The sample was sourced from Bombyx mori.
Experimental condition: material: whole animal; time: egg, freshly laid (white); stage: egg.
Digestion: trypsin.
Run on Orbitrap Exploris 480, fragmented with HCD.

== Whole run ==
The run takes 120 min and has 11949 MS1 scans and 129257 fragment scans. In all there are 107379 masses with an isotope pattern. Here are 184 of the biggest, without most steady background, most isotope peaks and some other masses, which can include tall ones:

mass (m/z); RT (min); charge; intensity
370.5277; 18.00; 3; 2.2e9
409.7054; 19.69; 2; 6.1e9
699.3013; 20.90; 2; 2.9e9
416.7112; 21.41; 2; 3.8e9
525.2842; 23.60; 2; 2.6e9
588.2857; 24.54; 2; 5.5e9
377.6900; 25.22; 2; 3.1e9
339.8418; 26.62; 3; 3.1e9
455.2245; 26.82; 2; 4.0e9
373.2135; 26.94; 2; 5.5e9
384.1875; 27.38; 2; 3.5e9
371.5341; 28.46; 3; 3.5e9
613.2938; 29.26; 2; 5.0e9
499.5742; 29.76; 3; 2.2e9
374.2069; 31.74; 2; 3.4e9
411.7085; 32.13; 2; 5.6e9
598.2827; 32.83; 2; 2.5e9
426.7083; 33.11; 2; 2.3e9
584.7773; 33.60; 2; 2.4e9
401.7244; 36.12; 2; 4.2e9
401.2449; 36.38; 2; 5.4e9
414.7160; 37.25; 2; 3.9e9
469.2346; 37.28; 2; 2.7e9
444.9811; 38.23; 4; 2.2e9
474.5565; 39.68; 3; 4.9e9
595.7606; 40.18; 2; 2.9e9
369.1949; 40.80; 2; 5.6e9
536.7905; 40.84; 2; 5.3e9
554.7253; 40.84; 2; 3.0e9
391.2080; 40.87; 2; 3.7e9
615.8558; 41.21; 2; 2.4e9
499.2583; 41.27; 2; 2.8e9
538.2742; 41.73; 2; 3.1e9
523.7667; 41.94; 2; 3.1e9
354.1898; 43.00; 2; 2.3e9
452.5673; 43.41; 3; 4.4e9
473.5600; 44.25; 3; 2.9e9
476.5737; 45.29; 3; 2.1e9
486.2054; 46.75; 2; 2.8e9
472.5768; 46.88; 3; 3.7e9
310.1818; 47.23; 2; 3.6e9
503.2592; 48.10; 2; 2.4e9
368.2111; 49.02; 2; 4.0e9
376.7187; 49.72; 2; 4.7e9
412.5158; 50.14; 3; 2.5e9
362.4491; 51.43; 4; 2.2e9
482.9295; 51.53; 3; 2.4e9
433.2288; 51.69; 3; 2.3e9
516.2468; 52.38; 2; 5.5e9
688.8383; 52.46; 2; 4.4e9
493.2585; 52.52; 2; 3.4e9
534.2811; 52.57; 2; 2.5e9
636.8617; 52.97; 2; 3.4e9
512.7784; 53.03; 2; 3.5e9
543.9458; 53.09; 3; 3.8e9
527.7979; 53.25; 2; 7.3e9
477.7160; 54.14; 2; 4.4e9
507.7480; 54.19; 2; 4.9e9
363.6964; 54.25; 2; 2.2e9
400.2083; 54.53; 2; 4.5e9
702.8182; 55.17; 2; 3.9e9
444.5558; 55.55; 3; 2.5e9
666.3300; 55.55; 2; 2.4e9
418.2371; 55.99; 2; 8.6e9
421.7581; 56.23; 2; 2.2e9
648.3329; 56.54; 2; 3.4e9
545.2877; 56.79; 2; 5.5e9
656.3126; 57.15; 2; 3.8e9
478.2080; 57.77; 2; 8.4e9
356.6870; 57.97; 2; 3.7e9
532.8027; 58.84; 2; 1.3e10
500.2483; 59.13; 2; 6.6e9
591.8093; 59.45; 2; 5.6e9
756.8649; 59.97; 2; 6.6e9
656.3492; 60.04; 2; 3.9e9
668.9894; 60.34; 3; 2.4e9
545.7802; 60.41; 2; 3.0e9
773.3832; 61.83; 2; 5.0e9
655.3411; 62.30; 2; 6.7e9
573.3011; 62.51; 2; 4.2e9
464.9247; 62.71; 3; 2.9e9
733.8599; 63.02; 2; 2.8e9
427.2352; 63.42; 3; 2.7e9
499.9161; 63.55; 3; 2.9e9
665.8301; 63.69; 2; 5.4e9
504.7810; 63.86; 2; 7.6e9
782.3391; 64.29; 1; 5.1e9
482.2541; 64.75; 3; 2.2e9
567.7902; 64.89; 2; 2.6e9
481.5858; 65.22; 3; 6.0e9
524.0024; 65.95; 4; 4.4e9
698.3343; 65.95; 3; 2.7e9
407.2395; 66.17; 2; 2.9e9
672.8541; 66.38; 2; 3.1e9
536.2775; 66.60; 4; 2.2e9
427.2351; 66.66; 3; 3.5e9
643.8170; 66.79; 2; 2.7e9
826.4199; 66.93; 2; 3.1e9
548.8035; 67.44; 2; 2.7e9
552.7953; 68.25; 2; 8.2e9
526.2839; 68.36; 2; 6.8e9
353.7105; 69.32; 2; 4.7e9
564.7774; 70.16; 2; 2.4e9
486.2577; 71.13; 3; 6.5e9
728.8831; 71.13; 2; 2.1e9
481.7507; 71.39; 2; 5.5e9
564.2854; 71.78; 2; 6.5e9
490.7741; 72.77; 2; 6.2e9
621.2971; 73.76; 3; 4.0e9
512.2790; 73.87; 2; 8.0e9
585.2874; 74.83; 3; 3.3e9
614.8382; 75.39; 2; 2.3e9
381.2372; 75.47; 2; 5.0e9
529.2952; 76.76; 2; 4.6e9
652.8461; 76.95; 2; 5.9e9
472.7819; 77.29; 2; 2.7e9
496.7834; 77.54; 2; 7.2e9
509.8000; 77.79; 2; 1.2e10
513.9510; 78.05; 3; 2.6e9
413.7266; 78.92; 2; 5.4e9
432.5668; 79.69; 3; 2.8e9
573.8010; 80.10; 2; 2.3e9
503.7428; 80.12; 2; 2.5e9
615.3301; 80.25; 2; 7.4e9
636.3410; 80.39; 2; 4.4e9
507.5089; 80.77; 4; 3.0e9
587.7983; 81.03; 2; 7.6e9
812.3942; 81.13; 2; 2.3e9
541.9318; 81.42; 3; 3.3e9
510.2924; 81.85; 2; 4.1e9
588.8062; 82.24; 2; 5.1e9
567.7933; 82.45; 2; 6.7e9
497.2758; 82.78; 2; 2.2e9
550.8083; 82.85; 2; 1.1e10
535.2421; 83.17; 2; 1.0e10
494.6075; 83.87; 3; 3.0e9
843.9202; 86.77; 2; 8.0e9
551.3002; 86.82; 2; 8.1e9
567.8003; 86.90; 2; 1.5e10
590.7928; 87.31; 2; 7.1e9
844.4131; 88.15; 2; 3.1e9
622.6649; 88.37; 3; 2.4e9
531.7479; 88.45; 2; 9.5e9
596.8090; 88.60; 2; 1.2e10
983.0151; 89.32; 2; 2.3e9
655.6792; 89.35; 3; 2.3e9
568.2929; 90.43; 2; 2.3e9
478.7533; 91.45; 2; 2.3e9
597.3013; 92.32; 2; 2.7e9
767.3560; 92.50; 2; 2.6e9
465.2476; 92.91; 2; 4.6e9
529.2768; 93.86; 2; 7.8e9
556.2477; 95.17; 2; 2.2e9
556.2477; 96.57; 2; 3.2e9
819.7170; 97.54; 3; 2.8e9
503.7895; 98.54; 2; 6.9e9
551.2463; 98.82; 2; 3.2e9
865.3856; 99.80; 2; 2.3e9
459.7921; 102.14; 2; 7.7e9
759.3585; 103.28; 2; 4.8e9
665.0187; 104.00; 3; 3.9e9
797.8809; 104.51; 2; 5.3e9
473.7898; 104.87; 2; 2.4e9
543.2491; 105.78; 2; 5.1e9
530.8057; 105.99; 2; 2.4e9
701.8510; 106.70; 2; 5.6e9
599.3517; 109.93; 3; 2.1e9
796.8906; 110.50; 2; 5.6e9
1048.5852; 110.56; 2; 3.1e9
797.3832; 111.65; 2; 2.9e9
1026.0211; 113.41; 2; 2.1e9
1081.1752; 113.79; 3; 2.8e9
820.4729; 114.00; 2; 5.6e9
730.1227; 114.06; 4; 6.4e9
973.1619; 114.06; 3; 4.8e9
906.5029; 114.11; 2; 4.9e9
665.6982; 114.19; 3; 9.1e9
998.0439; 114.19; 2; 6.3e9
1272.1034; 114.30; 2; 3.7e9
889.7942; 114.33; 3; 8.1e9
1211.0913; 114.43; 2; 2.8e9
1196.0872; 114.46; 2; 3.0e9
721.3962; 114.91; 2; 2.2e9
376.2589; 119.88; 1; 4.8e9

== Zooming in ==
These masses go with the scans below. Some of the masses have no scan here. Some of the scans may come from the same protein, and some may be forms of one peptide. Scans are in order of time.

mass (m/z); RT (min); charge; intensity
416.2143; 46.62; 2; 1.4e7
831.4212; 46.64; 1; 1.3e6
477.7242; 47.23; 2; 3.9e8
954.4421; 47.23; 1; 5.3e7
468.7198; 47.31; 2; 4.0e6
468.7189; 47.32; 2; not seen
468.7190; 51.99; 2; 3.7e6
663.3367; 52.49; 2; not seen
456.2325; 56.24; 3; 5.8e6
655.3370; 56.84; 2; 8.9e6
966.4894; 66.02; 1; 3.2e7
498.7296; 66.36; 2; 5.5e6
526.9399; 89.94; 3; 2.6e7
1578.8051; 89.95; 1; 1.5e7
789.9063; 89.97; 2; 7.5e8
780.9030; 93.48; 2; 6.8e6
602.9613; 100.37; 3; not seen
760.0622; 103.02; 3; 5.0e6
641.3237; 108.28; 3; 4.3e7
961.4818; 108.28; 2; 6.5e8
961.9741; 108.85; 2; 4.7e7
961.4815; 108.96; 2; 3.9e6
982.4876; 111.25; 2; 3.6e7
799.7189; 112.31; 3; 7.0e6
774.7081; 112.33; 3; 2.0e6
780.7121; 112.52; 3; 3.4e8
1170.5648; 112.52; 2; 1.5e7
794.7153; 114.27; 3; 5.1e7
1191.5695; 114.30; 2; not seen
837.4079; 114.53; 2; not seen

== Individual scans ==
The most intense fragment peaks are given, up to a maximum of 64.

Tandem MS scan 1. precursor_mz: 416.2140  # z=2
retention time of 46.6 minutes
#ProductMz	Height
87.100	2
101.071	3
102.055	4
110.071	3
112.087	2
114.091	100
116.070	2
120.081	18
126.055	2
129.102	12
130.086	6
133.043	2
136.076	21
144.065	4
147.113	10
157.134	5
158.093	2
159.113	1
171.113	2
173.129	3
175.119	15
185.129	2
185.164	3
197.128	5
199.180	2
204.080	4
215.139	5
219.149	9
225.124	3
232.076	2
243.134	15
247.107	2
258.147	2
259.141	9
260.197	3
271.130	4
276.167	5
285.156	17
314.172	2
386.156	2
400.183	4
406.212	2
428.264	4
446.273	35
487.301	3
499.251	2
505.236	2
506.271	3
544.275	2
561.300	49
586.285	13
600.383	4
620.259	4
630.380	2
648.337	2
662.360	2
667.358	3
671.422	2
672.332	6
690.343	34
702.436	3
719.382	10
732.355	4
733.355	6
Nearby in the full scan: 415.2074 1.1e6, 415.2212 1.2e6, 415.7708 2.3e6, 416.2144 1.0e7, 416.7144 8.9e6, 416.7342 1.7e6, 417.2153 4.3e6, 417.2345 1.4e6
Best match: [+42.0106]-VEDGLTR [fairly high]
Identified fragments:
- imm. E, 102.055
- imm. R-NH3, 112.087
- a1, 114.091
- y1-NH3, 158.093
- int GL, 171.113
- y1, 175.119
- int LT-H2O, 197.128
- int LT, 215.139
- a2, 243.134
- y2-NH3, 259.141
- b2, 271.130
- y2, 276.167
- b3, 386.156
- y4-H2O, 428.264
- y4, 446.273
- y5-NH3, 544.275
- y5, 561.300
- y6-H2O, 672.332
- y6, 690.343

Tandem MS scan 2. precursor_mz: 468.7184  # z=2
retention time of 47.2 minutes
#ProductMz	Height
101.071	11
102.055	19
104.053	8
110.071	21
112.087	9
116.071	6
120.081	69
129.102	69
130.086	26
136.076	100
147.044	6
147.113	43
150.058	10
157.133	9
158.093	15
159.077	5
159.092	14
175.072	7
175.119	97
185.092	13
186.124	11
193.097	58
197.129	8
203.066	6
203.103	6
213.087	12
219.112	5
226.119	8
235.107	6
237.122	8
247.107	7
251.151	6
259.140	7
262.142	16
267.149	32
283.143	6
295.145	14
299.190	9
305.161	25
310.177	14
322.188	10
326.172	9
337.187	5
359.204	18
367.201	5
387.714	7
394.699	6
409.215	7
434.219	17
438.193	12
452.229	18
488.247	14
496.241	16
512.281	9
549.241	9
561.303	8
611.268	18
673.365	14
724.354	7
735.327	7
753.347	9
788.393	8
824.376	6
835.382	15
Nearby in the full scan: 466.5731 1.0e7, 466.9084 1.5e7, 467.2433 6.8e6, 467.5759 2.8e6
Best match: TE[-18.0106]IDSFDK [medium]; alternatively T[-18.0106]EIDSFDK [very low]
Positional isomers that this scan does not fully resolve.
Identified fragments, taking the likeliest candidate:
- imm. F, 120.081
- y1-H2O, 129.102
- y1-NH3, 130.086
- y1, 147.113
- a2, 185.092
- b2, 213.087
- y2, 262.142
- b3, 326.172
- y4, 496.241
- y5, 611.268
- y6, 724.354
- y7, 835.382

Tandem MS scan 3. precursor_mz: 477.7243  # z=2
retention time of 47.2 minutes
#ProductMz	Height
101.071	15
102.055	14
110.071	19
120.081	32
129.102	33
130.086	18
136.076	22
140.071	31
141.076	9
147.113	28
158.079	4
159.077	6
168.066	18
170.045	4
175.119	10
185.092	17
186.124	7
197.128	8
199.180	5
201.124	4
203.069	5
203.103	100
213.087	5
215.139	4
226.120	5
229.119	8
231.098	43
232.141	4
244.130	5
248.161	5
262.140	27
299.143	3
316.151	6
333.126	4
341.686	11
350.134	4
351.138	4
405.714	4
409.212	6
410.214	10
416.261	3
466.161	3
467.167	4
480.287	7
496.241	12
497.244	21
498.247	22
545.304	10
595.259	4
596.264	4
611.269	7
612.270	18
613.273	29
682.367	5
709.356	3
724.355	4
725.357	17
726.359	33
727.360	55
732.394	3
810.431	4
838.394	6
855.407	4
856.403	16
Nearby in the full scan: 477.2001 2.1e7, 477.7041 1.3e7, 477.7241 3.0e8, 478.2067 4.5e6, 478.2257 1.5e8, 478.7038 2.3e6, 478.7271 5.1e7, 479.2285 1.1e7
Best match: TEIDSFDK [high]
Identified fragments:
- imm. E, 102.055
- imm. F, 120.081
- y1-H2O, 129.102
- y1-NH3, 130.086
- y1, 147.113
- a2, 203.103
- b2-H2O, 213.087
- b2, 231.098
- y2-H2O, 244.130
- y2, 262.140
- int IDS, 316.151
- int DSF, 350.134
- y3, 409.212
- y4, 496.241
- y5, 611.269
- y6, 724.355

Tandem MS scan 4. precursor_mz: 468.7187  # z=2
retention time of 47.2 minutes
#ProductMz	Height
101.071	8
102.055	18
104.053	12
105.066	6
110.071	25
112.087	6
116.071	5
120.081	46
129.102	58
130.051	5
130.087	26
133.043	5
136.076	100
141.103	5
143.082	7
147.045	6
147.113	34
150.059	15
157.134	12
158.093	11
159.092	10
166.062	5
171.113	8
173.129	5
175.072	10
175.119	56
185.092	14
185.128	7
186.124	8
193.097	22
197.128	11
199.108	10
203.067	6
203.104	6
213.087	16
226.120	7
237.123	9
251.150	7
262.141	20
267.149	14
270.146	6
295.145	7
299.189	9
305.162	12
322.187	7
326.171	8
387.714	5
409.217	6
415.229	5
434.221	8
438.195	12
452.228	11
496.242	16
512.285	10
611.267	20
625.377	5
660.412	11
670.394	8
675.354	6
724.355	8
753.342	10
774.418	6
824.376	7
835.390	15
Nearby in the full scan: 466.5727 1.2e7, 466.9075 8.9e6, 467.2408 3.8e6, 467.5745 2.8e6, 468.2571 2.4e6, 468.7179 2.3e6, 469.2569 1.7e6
Against scan 3, the neutral mass is about 18.01 Da lighter. Shared peaks include that scan's y1, y2, y4, y5 and y6. Moved by the same mass: scan 3's b2 to 213.087.
Best match: TE[-18.0106]IDSFDK [medium]; alternatively T[-18.0106]EIDSFDK [very low]
Positional isomers that this scan does not fully resolve.
Identified fragments, taking the likeliest candidate:
- imm. F, 120.081
- y1-H2O, 129.102
- y1-NH3, 130.087
- y1, 147.113
- a2, 185.092
- b2, 213.087
- y2, 262.141
- b3, 326.171
- y4, 496.242
- y5, 611.267
- y6, 724.355
- y7, 835.390

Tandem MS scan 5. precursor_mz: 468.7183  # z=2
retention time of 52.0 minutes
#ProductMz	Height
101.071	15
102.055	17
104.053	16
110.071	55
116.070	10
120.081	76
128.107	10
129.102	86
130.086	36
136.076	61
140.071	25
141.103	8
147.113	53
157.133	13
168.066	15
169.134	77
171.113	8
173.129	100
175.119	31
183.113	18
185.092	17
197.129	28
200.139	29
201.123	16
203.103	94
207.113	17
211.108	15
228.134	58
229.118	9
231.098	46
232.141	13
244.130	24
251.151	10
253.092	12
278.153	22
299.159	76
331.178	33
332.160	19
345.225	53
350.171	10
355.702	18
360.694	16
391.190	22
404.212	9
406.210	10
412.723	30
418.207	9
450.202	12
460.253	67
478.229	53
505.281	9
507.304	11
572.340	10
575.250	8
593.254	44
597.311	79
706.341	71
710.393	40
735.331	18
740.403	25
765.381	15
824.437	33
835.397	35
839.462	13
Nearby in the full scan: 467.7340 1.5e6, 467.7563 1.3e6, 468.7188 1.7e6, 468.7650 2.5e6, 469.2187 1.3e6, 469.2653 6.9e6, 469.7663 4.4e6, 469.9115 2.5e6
Compared with scan 3, this peptide measures about 18.01 Da lighter. The peaks in common include that scan's b2 and y1. Shifted by that mass: scan 3's y2 to 244.130, y4 to 478.229, y5 to 593.254, y6 to 706.341.
Best match: TEIDSFD[-18.0106]K [medium]; alternatively TEIDS[-18.0106]FDK [very low]
Positional isomers that this scan does not fully resolve.
Identified fragments, taking the likeliest candidate:
- imm. E, 102.055
- imm. F, 120.081
- y1-H2O, 129.102
- y1-NH3, 130.086
- y1, 147.113
- a2, 203.103
- b2, 231.098
- y2, 244.130
- y4, 478.229
- y5-H2O, 575.250
- y5, 593.254
- y6, 706.341

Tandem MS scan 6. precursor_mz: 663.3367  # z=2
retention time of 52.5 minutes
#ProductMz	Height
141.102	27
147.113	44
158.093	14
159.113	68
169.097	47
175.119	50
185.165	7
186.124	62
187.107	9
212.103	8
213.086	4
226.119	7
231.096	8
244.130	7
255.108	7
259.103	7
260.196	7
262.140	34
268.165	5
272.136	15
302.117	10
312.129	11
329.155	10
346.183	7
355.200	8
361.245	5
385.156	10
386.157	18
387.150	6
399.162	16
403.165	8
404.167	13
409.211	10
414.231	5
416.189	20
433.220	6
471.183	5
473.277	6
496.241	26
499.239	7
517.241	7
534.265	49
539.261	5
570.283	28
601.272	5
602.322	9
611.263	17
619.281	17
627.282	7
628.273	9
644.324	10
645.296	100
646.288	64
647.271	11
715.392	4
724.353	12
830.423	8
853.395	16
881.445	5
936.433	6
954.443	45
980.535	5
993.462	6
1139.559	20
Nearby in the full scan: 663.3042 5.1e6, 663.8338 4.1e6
Best match: unknown

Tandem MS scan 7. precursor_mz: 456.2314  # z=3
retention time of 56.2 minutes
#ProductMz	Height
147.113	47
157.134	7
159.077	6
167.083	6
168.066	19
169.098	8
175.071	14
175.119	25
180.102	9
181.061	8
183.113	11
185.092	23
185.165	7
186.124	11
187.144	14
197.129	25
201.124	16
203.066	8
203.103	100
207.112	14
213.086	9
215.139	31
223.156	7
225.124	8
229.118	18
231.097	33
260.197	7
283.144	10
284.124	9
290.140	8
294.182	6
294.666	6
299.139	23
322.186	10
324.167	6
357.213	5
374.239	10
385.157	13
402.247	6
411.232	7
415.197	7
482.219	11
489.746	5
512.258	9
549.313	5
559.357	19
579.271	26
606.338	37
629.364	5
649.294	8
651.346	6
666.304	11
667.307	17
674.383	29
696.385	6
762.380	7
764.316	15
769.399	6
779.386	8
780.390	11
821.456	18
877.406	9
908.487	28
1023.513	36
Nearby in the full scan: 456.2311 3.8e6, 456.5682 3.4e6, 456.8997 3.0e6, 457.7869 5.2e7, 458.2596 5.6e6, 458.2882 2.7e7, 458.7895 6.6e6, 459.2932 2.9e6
Relative to scan 3, this peptide measures about 412.24 Da heavier. The peaks in common include that scan's b2 and y1. Moved by the same mass: scan 3's y2 to 674.383 (y5 here), y3 to 821.456 (y6 here), y4 to 908.487 (y7 here), y5 to 1023.513 (y8 here).
Best match: TEIDSFDK[+57.0215]NLK [medium]
Identified fragments:
- y1, 147.113
- a2, 203.103
- b2-H2O, 213.086
- b2, 231.097
- y2, 260.197
- y3-NH3, 357.213
- y3, 374.239
- y6^2, 411.232
- int DK[+57.0215]N, 415.197
- y8^2, 512.258
- y4, 559.357
- y5, 674.383
- y6, 821.456
- y7, 908.487
- y8, 1023.513

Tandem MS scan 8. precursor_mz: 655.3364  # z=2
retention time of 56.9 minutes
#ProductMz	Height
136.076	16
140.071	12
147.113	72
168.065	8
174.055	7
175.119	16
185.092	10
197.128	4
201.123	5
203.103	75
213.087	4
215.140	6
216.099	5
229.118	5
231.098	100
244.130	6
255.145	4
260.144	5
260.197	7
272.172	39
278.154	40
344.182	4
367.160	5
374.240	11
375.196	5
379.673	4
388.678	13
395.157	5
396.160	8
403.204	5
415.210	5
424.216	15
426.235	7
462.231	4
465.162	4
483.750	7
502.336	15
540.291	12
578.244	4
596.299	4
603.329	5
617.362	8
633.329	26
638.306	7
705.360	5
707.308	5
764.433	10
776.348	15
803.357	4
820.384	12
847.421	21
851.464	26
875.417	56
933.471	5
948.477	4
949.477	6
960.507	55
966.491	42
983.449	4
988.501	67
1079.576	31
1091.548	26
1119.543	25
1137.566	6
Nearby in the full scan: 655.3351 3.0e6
Compared with scan 3, this peptide measures about 355.22 Da heavier. The peaks in common include scan 3's b2 and y1. Shifted by that mass: that scan's y2 to 617.362 (y5 here), y3 to 764.433 (y6 here), y4 to 851.464 (y7 here), y5 to 966.491 (y8 here), y6 to 1079.576 (y9 here).
Best match: TEIDSFDKNLK [high]
Identified fragments:
- y1, 147.113
- int ID-CO, 201.123
- a2, 203.103
- b2-H2O, 213.087
- int ID, 229.118
- b2, 231.098
- int DK, 244.130
- y2, 260.197
- b3, 344.182
- y3, 374.240
- y7^2, 426.235
- int DSFD, 465.162
- y8^2, 483.750
- y4, 502.336
- y9^2, 540.291
- y10-NH3^2, 596.299
- y5, 617.362
- y6, 764.433
- y7, 851.464
- y8-H2O, 948.477
- y8, 966.491
- y9, 1079.576

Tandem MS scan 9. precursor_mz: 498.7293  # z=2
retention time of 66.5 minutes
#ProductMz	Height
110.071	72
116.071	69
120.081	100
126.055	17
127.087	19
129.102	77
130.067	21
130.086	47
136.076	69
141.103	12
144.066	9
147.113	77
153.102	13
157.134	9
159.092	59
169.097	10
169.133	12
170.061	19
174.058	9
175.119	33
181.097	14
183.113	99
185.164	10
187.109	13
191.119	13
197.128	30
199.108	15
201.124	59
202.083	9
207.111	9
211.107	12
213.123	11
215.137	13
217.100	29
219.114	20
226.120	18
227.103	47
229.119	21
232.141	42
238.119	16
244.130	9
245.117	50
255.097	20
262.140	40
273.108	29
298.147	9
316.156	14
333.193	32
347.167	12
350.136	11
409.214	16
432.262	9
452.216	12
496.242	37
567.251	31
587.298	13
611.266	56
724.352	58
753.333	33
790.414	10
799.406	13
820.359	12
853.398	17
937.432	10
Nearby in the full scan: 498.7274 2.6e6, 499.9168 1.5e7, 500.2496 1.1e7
Compared with scan 3, the neutral mass is about 42.01 Da heavier. Recurring here: that scan's y1, y2, y3, y4, y5 and y6. Moved by the same mass: scan 3's b2 to 273.108.
Best match: [+42.0106]-TEIDSFDK [fairly high]
Identified fragments:
- a1, 116.071
- imm. F, 120.081
- y1-H2O, 129.102
- y1-NH3, 130.086
- b1, 144.066
- y1, 147.113
- y2-H2O, 244.130
- a2, 245.117
- b2-H2O, 255.097
- y2, 262.140
- b2, 273.108
- int DSF, 350.136
- y3, 409.214
- y4, 496.242
- y5, 611.266
- y6, 724.352
- y7, 853.398

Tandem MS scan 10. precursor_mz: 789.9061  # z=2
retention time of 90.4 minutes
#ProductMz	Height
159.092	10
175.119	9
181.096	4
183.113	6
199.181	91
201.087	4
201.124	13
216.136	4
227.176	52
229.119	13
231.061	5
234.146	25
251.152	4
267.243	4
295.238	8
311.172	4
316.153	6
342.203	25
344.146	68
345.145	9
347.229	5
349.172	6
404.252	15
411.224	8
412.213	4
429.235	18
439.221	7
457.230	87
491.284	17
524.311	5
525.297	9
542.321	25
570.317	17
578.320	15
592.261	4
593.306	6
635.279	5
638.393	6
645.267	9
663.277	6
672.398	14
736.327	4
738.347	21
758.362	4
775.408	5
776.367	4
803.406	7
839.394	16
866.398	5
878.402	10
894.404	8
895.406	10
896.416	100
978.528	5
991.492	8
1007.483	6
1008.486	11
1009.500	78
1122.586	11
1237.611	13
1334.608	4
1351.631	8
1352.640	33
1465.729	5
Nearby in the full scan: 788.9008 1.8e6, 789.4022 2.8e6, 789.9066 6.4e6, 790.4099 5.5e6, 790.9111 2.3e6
Best match: ILDDILGTC[+57.0215]SSGISK [high]
Identified fragments:
- int IS-H2O, 183.113
- a2, 199.181
- int IS, 201.124
- y2-H2O, 216.136
- b2, 227.176
- int LD, 229.119
- int DD, 231.061
- y2, 234.146
- b3, 342.203
- int LDD, 344.146
- y3, 347.229
- y4, 404.252
- a4, 429.235
- b4-H2O, 439.221
- b4, 457.230
- y5, 491.284
- a5, 542.321
- b5, 570.317
- y6, 578.320
- y7, 738.347
- y8, 839.394
- y9-H2O, 878.402
- y9, 896.416
- y10-H2O, 991.492
- y10, 1009.500
- y11, 1122.586
- y12, 1237.611
- y13, 1352.640
- y14, 1465.729

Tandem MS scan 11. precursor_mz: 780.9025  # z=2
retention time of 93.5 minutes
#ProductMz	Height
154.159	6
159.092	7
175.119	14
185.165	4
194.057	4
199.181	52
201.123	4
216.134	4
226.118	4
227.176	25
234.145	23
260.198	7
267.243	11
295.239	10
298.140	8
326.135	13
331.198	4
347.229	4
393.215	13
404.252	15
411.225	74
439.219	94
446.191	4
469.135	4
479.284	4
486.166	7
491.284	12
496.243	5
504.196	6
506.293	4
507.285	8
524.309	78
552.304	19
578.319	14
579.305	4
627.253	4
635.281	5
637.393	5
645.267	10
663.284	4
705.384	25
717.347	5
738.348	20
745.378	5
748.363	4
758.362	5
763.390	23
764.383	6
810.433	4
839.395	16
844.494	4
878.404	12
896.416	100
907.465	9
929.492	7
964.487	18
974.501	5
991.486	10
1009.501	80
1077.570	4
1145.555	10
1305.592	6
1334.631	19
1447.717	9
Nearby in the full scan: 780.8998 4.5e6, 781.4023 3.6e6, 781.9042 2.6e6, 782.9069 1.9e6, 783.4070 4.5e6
Best match: ILD[-18.0106]DILGTC[+57.0215]SSGISK [low]; alternatively ILDD[-18.0106]ILGTC[+57.0215]SSGISK [low]
Positional isomers that this scan does not fully resolve.
Identified fragments, taking the likeliest candidate:
- a2, 199.181
- int IS, 201.123
- y2-H2O, 216.134
- b2, 227.176
- y2, 234.145
- int LD[-18.0106]D, 326.135
- y3, 347.229
- y4, 404.252
- a4, 411.225
- b4, 439.219
- y5, 491.284
- a5, 524.309
- b5, 552.304
- y6, 578.319
- y7, 738.348
- y8, 839.395
- y9-H2O, 878.404
- y9, 896.416
- y10-H2O, 991.486
- y10, 1009.501
- y13, 1334.631
- y14, 1447.717

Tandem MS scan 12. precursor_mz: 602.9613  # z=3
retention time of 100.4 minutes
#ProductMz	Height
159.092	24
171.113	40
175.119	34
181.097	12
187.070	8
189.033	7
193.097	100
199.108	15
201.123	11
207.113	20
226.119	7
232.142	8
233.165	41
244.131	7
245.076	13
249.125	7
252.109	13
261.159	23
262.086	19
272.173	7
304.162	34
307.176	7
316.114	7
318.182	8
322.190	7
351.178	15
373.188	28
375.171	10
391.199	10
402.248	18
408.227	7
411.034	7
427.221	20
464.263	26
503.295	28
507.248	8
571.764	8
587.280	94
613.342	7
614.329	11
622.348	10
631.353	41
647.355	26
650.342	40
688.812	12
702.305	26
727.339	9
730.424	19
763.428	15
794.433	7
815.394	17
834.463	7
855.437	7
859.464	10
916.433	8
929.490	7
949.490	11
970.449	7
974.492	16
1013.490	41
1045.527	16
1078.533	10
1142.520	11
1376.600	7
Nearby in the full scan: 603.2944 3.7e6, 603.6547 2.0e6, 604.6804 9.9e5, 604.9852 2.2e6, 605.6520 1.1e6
Best match: AVFLSFGDDKGFDFNK [high]
Identified fragments:
- b2, 171.113
- y2-NH3, 244.131
- y2, 261.159
- b3, 318.182
- y3-NH3, 391.199
- y3, 408.227
- y10^2, 571.764
- b6-H2O, 647.355
- y12^2, 688.812
- y6, 727.339
- y7, 855.437
- y8, 970.449
- y10, 1142.520
- y12, 1376.600

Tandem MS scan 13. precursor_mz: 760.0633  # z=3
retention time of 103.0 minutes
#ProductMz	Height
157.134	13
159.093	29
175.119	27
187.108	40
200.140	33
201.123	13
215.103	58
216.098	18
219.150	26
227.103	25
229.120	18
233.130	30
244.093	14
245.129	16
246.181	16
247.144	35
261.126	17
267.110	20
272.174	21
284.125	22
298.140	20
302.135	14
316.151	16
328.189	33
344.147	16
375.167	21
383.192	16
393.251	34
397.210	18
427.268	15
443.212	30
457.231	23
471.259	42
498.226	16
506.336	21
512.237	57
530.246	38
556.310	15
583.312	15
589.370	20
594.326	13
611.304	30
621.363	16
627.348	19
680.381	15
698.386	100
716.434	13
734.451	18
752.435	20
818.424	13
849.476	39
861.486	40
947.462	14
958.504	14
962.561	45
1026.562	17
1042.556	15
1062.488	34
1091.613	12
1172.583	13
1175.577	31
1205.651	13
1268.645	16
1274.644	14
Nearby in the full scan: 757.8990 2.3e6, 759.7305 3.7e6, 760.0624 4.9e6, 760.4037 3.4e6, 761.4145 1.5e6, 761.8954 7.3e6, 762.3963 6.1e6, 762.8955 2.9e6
Best match: NLKAEAAPYNNELDLDIFVK isolated at M+1 [fairly high]
Identified fragments:
- a2, 200.140
- y2, 246.181
- int DLD, 344.147
- int PYN, 375.167
- y3, 393.251
- b4, 427.268
- int LDLD, 457.231
- y4, 506.336
- b5, 556.310
- y10-H2O^2, 594.326
- y5, 621.363
- b6, 627.348
- b7-H2O, 680.381
- b7, 698.386
- y6-H2O, 716.434
- y6, 734.451
- y7, 849.476
- b9, 958.504
- y8, 962.561
- y9, 1091.613
- y10, 1205.651

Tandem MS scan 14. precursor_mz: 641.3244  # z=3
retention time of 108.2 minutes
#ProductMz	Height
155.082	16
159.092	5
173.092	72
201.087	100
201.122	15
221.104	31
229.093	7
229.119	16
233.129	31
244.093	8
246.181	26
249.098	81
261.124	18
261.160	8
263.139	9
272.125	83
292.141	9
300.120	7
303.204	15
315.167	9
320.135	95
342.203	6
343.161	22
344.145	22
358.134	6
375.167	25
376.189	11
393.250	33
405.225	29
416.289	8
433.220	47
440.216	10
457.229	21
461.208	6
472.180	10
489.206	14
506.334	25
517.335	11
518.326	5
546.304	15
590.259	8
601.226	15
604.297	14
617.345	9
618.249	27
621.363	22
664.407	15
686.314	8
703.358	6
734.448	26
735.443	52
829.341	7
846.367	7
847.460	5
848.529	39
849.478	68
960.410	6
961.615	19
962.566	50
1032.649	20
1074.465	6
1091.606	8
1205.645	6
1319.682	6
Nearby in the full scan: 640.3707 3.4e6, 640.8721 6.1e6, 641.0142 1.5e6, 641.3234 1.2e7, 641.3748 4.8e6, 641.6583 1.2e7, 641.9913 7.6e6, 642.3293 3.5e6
Best match: AEAAPYNNELDLDIFVK [high]
Identified fragments:
- a2, 173.092
- b2, 201.087
- int LD-CO, 201.122
- int NN, 229.093
- int LD, 229.119
- int PY-CO, 233.129
- int NE, 244.093
- y2, 246.181
- int PY, 261.124
- int IF, 261.160
- b3, 272.125
- a4, 315.167
- int LDL, 342.203
- b4, 343.161
- int DLD, 344.145
- int NNE, 358.134
- int PYN, 375.167
- int DIF, 376.189
- y3, 393.250
- b5, 440.216
- int LDLD, 457.229
- y4, 506.334
- y9^2, 546.304
- y5, 621.363
- y6, 734.448
- y7, 849.478
- b9, 960.410
- y8, 962.566
- y9, 1091.606
- y10, 1205.645
- y11, 1319.682

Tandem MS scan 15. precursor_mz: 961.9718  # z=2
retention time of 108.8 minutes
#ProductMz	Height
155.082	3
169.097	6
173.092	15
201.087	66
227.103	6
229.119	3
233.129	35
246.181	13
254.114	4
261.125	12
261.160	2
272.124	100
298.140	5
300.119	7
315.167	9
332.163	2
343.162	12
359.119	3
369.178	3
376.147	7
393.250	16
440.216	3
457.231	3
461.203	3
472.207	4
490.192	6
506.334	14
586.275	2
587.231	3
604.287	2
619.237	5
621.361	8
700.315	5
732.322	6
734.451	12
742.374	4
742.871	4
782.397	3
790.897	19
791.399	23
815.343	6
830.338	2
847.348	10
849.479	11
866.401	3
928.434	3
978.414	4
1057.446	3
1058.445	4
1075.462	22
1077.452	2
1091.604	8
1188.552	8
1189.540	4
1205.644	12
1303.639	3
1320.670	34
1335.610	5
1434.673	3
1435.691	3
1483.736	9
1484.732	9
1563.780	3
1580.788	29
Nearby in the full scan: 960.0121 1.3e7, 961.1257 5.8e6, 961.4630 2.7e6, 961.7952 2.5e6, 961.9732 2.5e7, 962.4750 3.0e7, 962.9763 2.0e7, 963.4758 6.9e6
Against scan 14, the neutral mass is about 0.98 Da heavier. The peaks in common include that scan's y2, y3, y4, y5, y6, y7, y9 and y10. Moved by the same mass: that scan's y11 to 1320.670.
Best match: AEAAPYN[+0.9840]NELDLDIFVK [high]
Identified fragments:
- int AP, 169.097
- a2, 173.092
- b2, 201.087
- int LD, 229.119
- int PY-CO, 233.129
- y2, 246.181
- b3-H2O, 254.114
- int PY, 261.125
- int IF, 261.160
- b3, 272.124
- a4, 315.167
- int APY, 332.163
- b4, 343.162
- int N[+0.9840]NE, 359.119
- int EAAP, 369.178
- y3, 393.250
- b5, 440.216
- int LDLD, 457.231
- int N[+0.9840]NEL, 472.207
- int PYN[+0.9840]N, 490.192
- y4, 506.334
- int PYN[+0.9840]NE, 619.237
- y5, 621.361
- int PYN[+0.9840]NEL, 732.322
- y6, 734.451
- y12^2, 742.374
- y12^2 M+1, 742.871
- y13^2, 790.897
- y13^2 M+1, 791.399
- y7, 849.479
- b10-NH3, 1057.446
- b10-NH3 M+1, 1058.445
- y9, 1091.604
- y10, 1205.644
- y11-NH3, 1303.639
- y11, 1320.670
- y12, 1483.736
- y12 M+1, 1484.732
- y13, 1580.788

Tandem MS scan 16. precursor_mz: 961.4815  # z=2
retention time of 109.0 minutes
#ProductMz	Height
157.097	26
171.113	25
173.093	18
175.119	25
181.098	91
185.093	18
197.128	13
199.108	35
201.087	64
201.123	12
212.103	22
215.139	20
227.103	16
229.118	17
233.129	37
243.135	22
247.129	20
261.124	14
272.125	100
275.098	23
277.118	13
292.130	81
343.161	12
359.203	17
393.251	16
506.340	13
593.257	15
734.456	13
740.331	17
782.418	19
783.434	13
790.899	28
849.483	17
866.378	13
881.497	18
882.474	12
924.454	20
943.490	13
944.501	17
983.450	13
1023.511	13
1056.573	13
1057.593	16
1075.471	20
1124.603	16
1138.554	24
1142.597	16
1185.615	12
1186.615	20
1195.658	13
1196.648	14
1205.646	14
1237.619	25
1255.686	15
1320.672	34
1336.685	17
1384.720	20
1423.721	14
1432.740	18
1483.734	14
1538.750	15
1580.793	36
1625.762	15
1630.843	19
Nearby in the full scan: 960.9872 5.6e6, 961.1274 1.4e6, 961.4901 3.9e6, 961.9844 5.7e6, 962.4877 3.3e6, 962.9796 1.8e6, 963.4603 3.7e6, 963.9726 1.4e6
Same neutral mass as scan 14, in a different charge state. Shared peaks include that scan's b2, b3, b4, y3, y4, y6, y7 and y10.
Best match: AEAAPYNNELDLDIFVK [high]
Identified fragments:
- a2, 173.093
- b2, 201.087
- b3, 272.125
- b4, 343.161
- y3, 393.251
- y4, 506.340
- y6, 734.456
- y7, 849.483
- y10, 1205.646

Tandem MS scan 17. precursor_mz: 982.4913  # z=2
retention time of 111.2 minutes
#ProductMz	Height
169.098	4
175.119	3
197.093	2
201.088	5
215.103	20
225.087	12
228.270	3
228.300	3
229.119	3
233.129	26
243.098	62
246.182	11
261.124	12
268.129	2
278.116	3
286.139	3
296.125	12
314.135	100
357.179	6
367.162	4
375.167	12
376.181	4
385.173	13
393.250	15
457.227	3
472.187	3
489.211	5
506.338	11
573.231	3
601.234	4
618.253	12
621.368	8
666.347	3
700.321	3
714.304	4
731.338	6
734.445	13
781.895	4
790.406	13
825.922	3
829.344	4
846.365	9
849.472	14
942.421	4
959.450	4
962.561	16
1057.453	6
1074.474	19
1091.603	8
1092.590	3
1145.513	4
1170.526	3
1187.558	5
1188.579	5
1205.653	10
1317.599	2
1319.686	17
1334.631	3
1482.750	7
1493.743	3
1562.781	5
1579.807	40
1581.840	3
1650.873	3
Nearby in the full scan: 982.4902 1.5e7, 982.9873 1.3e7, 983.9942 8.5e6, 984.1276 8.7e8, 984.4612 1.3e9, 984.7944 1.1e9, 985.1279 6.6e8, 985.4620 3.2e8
Compared with scan 14, this peptide measures about 42.02 Da heavier. Shared peaks include scan 14's y4, y5, y6, y7, y8, y9, y10 and y11. Shifted by that mass: that scan's b2 to 243.098, b3 to 314.135, b4 to 385.173.
Best match: [+42.0106]-AEAAPYNNELDLDIFVK [medium]
Identified fragments:
- int AP, 169.098
- int EA, 201.088
- a2, 215.103
- b2-H2O, 225.087
- int LD, 229.119
- int PY-CO, 233.129
- b2, 243.098
- y2, 246.182
- int PY, 261.124
- int YN, 278.116
- a3, 286.139
- b3-H2O, 296.125
- b3, 314.135
- a4, 357.179
- b4-H2O, 367.162
- int PYN, 375.167
- b4, 385.173
- y3, 393.250
- int LDLD, 457.227
- int PYNN, 489.211
- y4, 506.338
- int PYNNE, 618.253
- y5, 621.368
- int PYNNEL, 731.338
- y6, 734.445
- y13-NH3^2, 781.895
- y13^2, 790.406
- y14^2, 825.922
- y7, 849.472
- y8, 962.561
- y9, 1091.603
- y10, 1205.653
- y11, 1319.686
- y12, 1482.750
- y13-NH3, 1562.781
- y13, 1579.807

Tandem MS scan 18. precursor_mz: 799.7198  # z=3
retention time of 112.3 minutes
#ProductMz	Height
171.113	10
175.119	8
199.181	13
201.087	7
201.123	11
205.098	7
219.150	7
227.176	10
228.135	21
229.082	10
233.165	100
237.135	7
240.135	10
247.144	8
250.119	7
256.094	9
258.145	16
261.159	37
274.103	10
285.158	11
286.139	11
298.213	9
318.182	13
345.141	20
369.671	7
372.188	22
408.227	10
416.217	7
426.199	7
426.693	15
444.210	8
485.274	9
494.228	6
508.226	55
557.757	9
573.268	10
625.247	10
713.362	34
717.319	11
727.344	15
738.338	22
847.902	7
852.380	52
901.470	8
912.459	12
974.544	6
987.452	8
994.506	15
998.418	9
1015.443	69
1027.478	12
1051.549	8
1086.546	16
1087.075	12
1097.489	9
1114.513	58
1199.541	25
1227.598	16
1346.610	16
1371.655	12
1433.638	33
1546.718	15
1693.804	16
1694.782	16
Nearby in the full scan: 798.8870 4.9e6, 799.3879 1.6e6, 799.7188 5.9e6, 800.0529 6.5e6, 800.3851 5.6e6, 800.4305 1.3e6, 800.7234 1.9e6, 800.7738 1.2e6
Best match: LFGTDAVFLSFGDDK[+57.0215]GFDFNK [medium]
Identified fragments:
- a2, 233.165
- int GTD-H2O, 256.094
- b2, 261.159
- int GTD, 274.103
- int DAV, 286.139
- b3, 318.182
- int GTDA, 345.141
- y3, 408.227
- y12^2, 717.319
- y6, 727.344
- y7, 912.459
- y8, 1027.478
- b10, 1051.549
- y10, 1199.541
- y11, 1346.610
- y12, 1433.638
- y13, 1546.718
- y14, 1693.804

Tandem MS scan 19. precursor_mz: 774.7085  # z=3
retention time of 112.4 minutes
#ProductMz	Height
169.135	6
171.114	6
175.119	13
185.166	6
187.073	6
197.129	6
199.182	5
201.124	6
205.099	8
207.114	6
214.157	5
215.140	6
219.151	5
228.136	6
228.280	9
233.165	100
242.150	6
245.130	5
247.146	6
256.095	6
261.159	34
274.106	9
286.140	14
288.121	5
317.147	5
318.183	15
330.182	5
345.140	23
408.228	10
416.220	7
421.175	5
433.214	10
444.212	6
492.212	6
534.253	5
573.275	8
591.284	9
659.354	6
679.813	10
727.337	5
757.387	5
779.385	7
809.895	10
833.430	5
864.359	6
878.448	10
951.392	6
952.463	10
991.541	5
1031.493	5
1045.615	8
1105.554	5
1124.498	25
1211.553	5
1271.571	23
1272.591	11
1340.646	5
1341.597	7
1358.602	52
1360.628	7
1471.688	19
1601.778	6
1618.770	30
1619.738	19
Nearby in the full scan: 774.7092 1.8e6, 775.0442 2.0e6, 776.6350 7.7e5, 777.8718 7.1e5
Best match: LFGTDAVFLSFGDD[-18.0106]KGFDFNK [medium]; alternatively LFGTDAVFLSFGD[-18.0106]DKGFDFNK [very low]; alternatively LFGTDAVFLSFGDDKGFD[-18.0106]FNK [very low]
Positional isomers that this scan does not fully resolve.
Identified fragments, taking the likeliest candidate:
- int AV, 171.114
- int DA, 187.073
- int LS, 201.124
- int FG, 205.099
- int VF-CO, 219.151
- a2, 233.165
- int VF, 247.146
- int GTD-H2O, 256.095
- b2, 261.159
- int GTD, 274.106
- int DAV, 286.140
- int TDA, 288.121
- b3, 318.183
- int GTDA, 345.140
- y3, 408.228
- int FGTD, 421.175
- b5, 534.253
- y12^2, 679.813
- y6, 727.337
- y14^2, 809.895
- b8-H2O, 833.430
- y8, 952.463
- b19^2, 1031.493
- y10, 1124.498
- y11, 1271.571
- y12-NH3, 1341.597
- y12, 1358.602
- y13, 1471.688
- y14, 1618.770

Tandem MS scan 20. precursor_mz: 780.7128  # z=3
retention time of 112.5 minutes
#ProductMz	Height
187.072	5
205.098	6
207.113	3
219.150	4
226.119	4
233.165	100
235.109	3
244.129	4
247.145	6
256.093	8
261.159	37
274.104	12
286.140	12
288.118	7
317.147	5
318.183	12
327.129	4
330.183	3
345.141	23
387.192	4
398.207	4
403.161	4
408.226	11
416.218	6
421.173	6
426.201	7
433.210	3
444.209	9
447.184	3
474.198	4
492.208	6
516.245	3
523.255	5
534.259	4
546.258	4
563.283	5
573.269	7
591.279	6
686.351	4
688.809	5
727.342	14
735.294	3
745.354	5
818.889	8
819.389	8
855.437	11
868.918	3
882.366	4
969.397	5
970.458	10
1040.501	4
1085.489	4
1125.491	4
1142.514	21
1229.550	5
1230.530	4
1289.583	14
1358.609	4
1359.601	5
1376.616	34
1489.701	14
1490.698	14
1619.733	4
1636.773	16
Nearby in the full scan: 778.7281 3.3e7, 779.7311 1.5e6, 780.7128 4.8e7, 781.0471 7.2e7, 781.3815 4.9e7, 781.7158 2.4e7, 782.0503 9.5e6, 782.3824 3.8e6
Compared with scan 12, this peptide measures about 533.25 Da heavier. The peaks in common include that scan's y3, y6, y7, y8, y10, y12 and y12^2.
Best match: LFGTDAVFLSFGDDKGFDFNK [high]
Identified fragments:
- int DA, 187.072
- int FG, 205.098
- int SF-CO, 207.113
- int VF-CO, 219.150
- a2, 233.165
- int SF, 235.109
- y2-NH3, 244.129
- int VF, 247.145
- int GTD-H2O, 256.093
- b2, 261.159
- int GTD, 274.104
- int DAV, 286.140
- int TDA, 288.118
- b3, 318.183
- int GTDA, 345.141
- y3, 408.226
- int FGTD, 421.173
- int DAVF, 433.210
- b5-H2O, 516.245
- y4, 523.255
- b5, 534.259
- b7-H2O, 686.351
- y12^2, 688.809
- y6, 727.342
- y13^2, 745.354
- y14^2, 818.889
- y14^2 M+1, 819.389
- y7, 855.437
- y8, 970.458
- b19^2, 1040.501
- y9, 1085.489
- y10-NH3, 1125.491
- y10, 1142.514
- y11, 1289.583
- y12-H2O, 1358.609
- y12-NH3, 1359.601
- y12, 1376.616
- y13, 1489.701
- y13 M+1, 1490.698
- y14-NH3, 1619.733
- y14, 1636.773

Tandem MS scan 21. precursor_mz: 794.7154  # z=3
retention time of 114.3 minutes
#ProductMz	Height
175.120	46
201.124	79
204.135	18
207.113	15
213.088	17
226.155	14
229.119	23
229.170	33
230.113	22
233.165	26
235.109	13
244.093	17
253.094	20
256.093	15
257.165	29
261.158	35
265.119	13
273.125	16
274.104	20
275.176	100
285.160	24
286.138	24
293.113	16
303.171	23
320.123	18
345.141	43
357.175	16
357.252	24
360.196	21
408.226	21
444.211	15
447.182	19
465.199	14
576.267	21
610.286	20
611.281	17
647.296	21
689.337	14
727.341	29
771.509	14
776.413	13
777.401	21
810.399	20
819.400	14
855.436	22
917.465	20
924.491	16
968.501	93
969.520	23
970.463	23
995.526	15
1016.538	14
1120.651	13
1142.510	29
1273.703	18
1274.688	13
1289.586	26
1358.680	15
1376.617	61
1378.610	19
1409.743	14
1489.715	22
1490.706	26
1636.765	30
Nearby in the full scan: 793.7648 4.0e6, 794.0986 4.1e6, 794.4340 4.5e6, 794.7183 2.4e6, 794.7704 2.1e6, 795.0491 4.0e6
Against scan 20, the neutral mass is about 42.01 Da heavier. Shared peaks include that scan's y6, y7, y8, y10, y11, y12, y13 and y14. Shifted by that mass: scan 20's b2 to 303.171, b3 to 360.196, b5 to 576.267.
Best match: [+42.0106]-LFGTDAVFLSFGDDKGFDFNK [fairly high]
Identified fragments:
- int GTD-H2O, 256.093
- y2, 261.158
- int GTD, 274.104
- a2, 275.176
- b2-H2O, 285.160
- int DAV, 286.138
- b2, 303.171
- int FGD, 320.123
- int GTDA, 345.141
- b3, 360.196
- y3, 408.226
- b5, 576.267
- b6, 647.296
- y6, 727.341
- b15-H2O^2, 819.400
- y7, 855.436
- y8, 970.463
- y10, 1142.510
- y11, 1289.586
- y12, 1376.617
- y13, 1489.715
- y13 M+1, 1490.706
- y14, 1636.765

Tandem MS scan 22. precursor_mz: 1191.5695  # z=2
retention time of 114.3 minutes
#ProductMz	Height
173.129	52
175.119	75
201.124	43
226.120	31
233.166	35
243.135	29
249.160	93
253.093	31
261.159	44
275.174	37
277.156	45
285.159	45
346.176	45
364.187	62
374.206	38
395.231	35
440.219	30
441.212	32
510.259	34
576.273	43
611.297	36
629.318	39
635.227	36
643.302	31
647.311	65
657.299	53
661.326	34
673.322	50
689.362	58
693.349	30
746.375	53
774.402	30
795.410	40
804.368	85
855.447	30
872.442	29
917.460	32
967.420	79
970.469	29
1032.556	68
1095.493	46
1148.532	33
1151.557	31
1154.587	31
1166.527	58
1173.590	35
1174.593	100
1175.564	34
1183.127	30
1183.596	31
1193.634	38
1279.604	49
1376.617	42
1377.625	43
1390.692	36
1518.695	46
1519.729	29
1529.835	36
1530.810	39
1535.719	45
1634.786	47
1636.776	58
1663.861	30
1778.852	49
Best match: [+42.0106]-LFGTDAVFLSFGDDKGFDFNK [very low]
Identified fragments:
- y2, 261.159
- a2, 275.174
- b2-H2O, 285.159
- b5, 576.273
- b6, 647.311
- b7, 746.375
- y7, 855.447
- y8, 970.469
- y12, 1376.617
- y12 M+1, 1377.625
- y14, 1636.776

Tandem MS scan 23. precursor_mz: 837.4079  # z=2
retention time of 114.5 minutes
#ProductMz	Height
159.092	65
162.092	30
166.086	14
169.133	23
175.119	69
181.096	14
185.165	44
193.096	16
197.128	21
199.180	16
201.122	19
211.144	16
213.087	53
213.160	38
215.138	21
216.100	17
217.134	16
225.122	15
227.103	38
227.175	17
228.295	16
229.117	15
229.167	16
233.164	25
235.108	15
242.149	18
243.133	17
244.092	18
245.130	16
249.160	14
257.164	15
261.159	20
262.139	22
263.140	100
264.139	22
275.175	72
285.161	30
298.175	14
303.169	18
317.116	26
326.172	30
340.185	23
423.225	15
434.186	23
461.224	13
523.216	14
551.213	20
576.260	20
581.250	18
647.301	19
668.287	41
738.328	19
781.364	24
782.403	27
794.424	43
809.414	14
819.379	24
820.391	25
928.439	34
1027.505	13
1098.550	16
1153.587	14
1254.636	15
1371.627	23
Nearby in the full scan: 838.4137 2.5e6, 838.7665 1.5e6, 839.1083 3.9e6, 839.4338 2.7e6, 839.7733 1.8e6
Against scan 21, this peptide measures about 708.32 Da lighter. Recurring here: scan 21's b2, b5 and b6. Moved by the same mass: that scan's y8 to 262.139 (y2 here), y10 to 434.186 (y4 here), y11 to 581.250 (y5 here), y12 to 668.287 (y6 here), y14 to 928.439 (y8 here).
Best match: [+42.0106]-LFGTDAVFLSFGDDK [fairly high]
Identified fragments:
- y2, 262.139
- a2, 275.175
- b2-H2O, 285.161
- b2, 303.169
- y4, 434.186
- b5, 576.260
- y5, 581.250
- b6, 647.301
- y6, 668.287
- y7, 781.364
- y8, 928.439
- y9, 1027.505
- y10, 1098.550
- y13, 1371.627

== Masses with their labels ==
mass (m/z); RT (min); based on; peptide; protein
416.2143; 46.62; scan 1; [+42.0106]-VEDGLTR; I
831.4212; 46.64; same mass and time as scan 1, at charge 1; [+42.0106]-VEDGLTR; I
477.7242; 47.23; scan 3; TEIDSFDK; I
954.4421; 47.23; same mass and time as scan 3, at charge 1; TEIDSFDK; I
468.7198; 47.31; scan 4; TE[-18.0106]IDSFDK (site uncertain); I
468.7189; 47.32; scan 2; TE[-18.0106]IDSFDK (site uncertain); I
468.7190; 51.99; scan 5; TEIDSFD[-18.0106]K (site uncertain); I
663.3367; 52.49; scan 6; unknown; -
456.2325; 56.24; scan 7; TEIDSFDK[+57.0215]NLK (uncertain); I, if the peptide is right
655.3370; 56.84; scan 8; TEIDSFDKNLK; I
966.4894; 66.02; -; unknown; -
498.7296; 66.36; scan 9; [+42.0106]-TEIDSFDK; I
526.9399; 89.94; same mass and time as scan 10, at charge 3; ILDDILGTC[+57.0215]SSGISK; I
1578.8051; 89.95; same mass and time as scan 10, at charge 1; ILDDILGTC[+57.0215]SSGISK; I
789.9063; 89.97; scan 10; ILDDILGTC[+57.0215]SSGISK; I
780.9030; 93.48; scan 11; ILD[-18.0106]DILGTC[+57.0215]SSGISK (site uncertain); I
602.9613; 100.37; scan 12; AVFLSFGDDKGFDFNK; I
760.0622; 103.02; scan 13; NLKAEAAPYNNELDLDIFVK isolated at M+1; I
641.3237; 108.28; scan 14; AEAAPYNNELDLDIFVK; I
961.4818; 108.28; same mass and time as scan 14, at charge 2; AEAAPYNNELDLDIFVK; I
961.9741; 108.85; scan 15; AEAAPYN[+0.9840]NELDLDIFVK; I
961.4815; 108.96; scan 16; AEAAPYNNELDLDIFVK; I
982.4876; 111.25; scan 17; [+42.0106]-AEAAPYNNELDLDIFVK (uncertain); I, if the peptide is right
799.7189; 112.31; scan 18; LFGTDAVFLSFGDDK[+57.0215]GFDFNK (uncertain); I, if the peptide is right
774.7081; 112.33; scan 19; LFGTDAVFLSFGDD[-18.0106]KGFDFNK (site uncertain); I
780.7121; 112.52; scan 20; LFGTDAVFLSFGDDKGFDFNK; I
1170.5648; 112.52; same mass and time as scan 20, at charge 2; LFGTDAVFLSFGDDKGFDFNK; I
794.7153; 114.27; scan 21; [+42.0106]-LFGTDAVFLSFGDDKGFDFNK; I
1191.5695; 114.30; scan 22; [+42.0106]-LFGTDAVFLSFGDDKGFDFNK (only a guess); I, if the peptide is right
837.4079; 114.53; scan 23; [+42.0106]-LFGTDAVFLSFGDDK; I

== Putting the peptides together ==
- Scans 1, 2, 3, 4, 5, 8, 9, 10, 11, 12, 13, 14, 15, 16, 19, 20, 21 and 23: 9 peptides of Apolipophorin protein (I, G1UIS8). These scans cover residues 701-707 and 714-777 of its 3317 residues. Scans 7, 17, 18 and 22 may belong here too.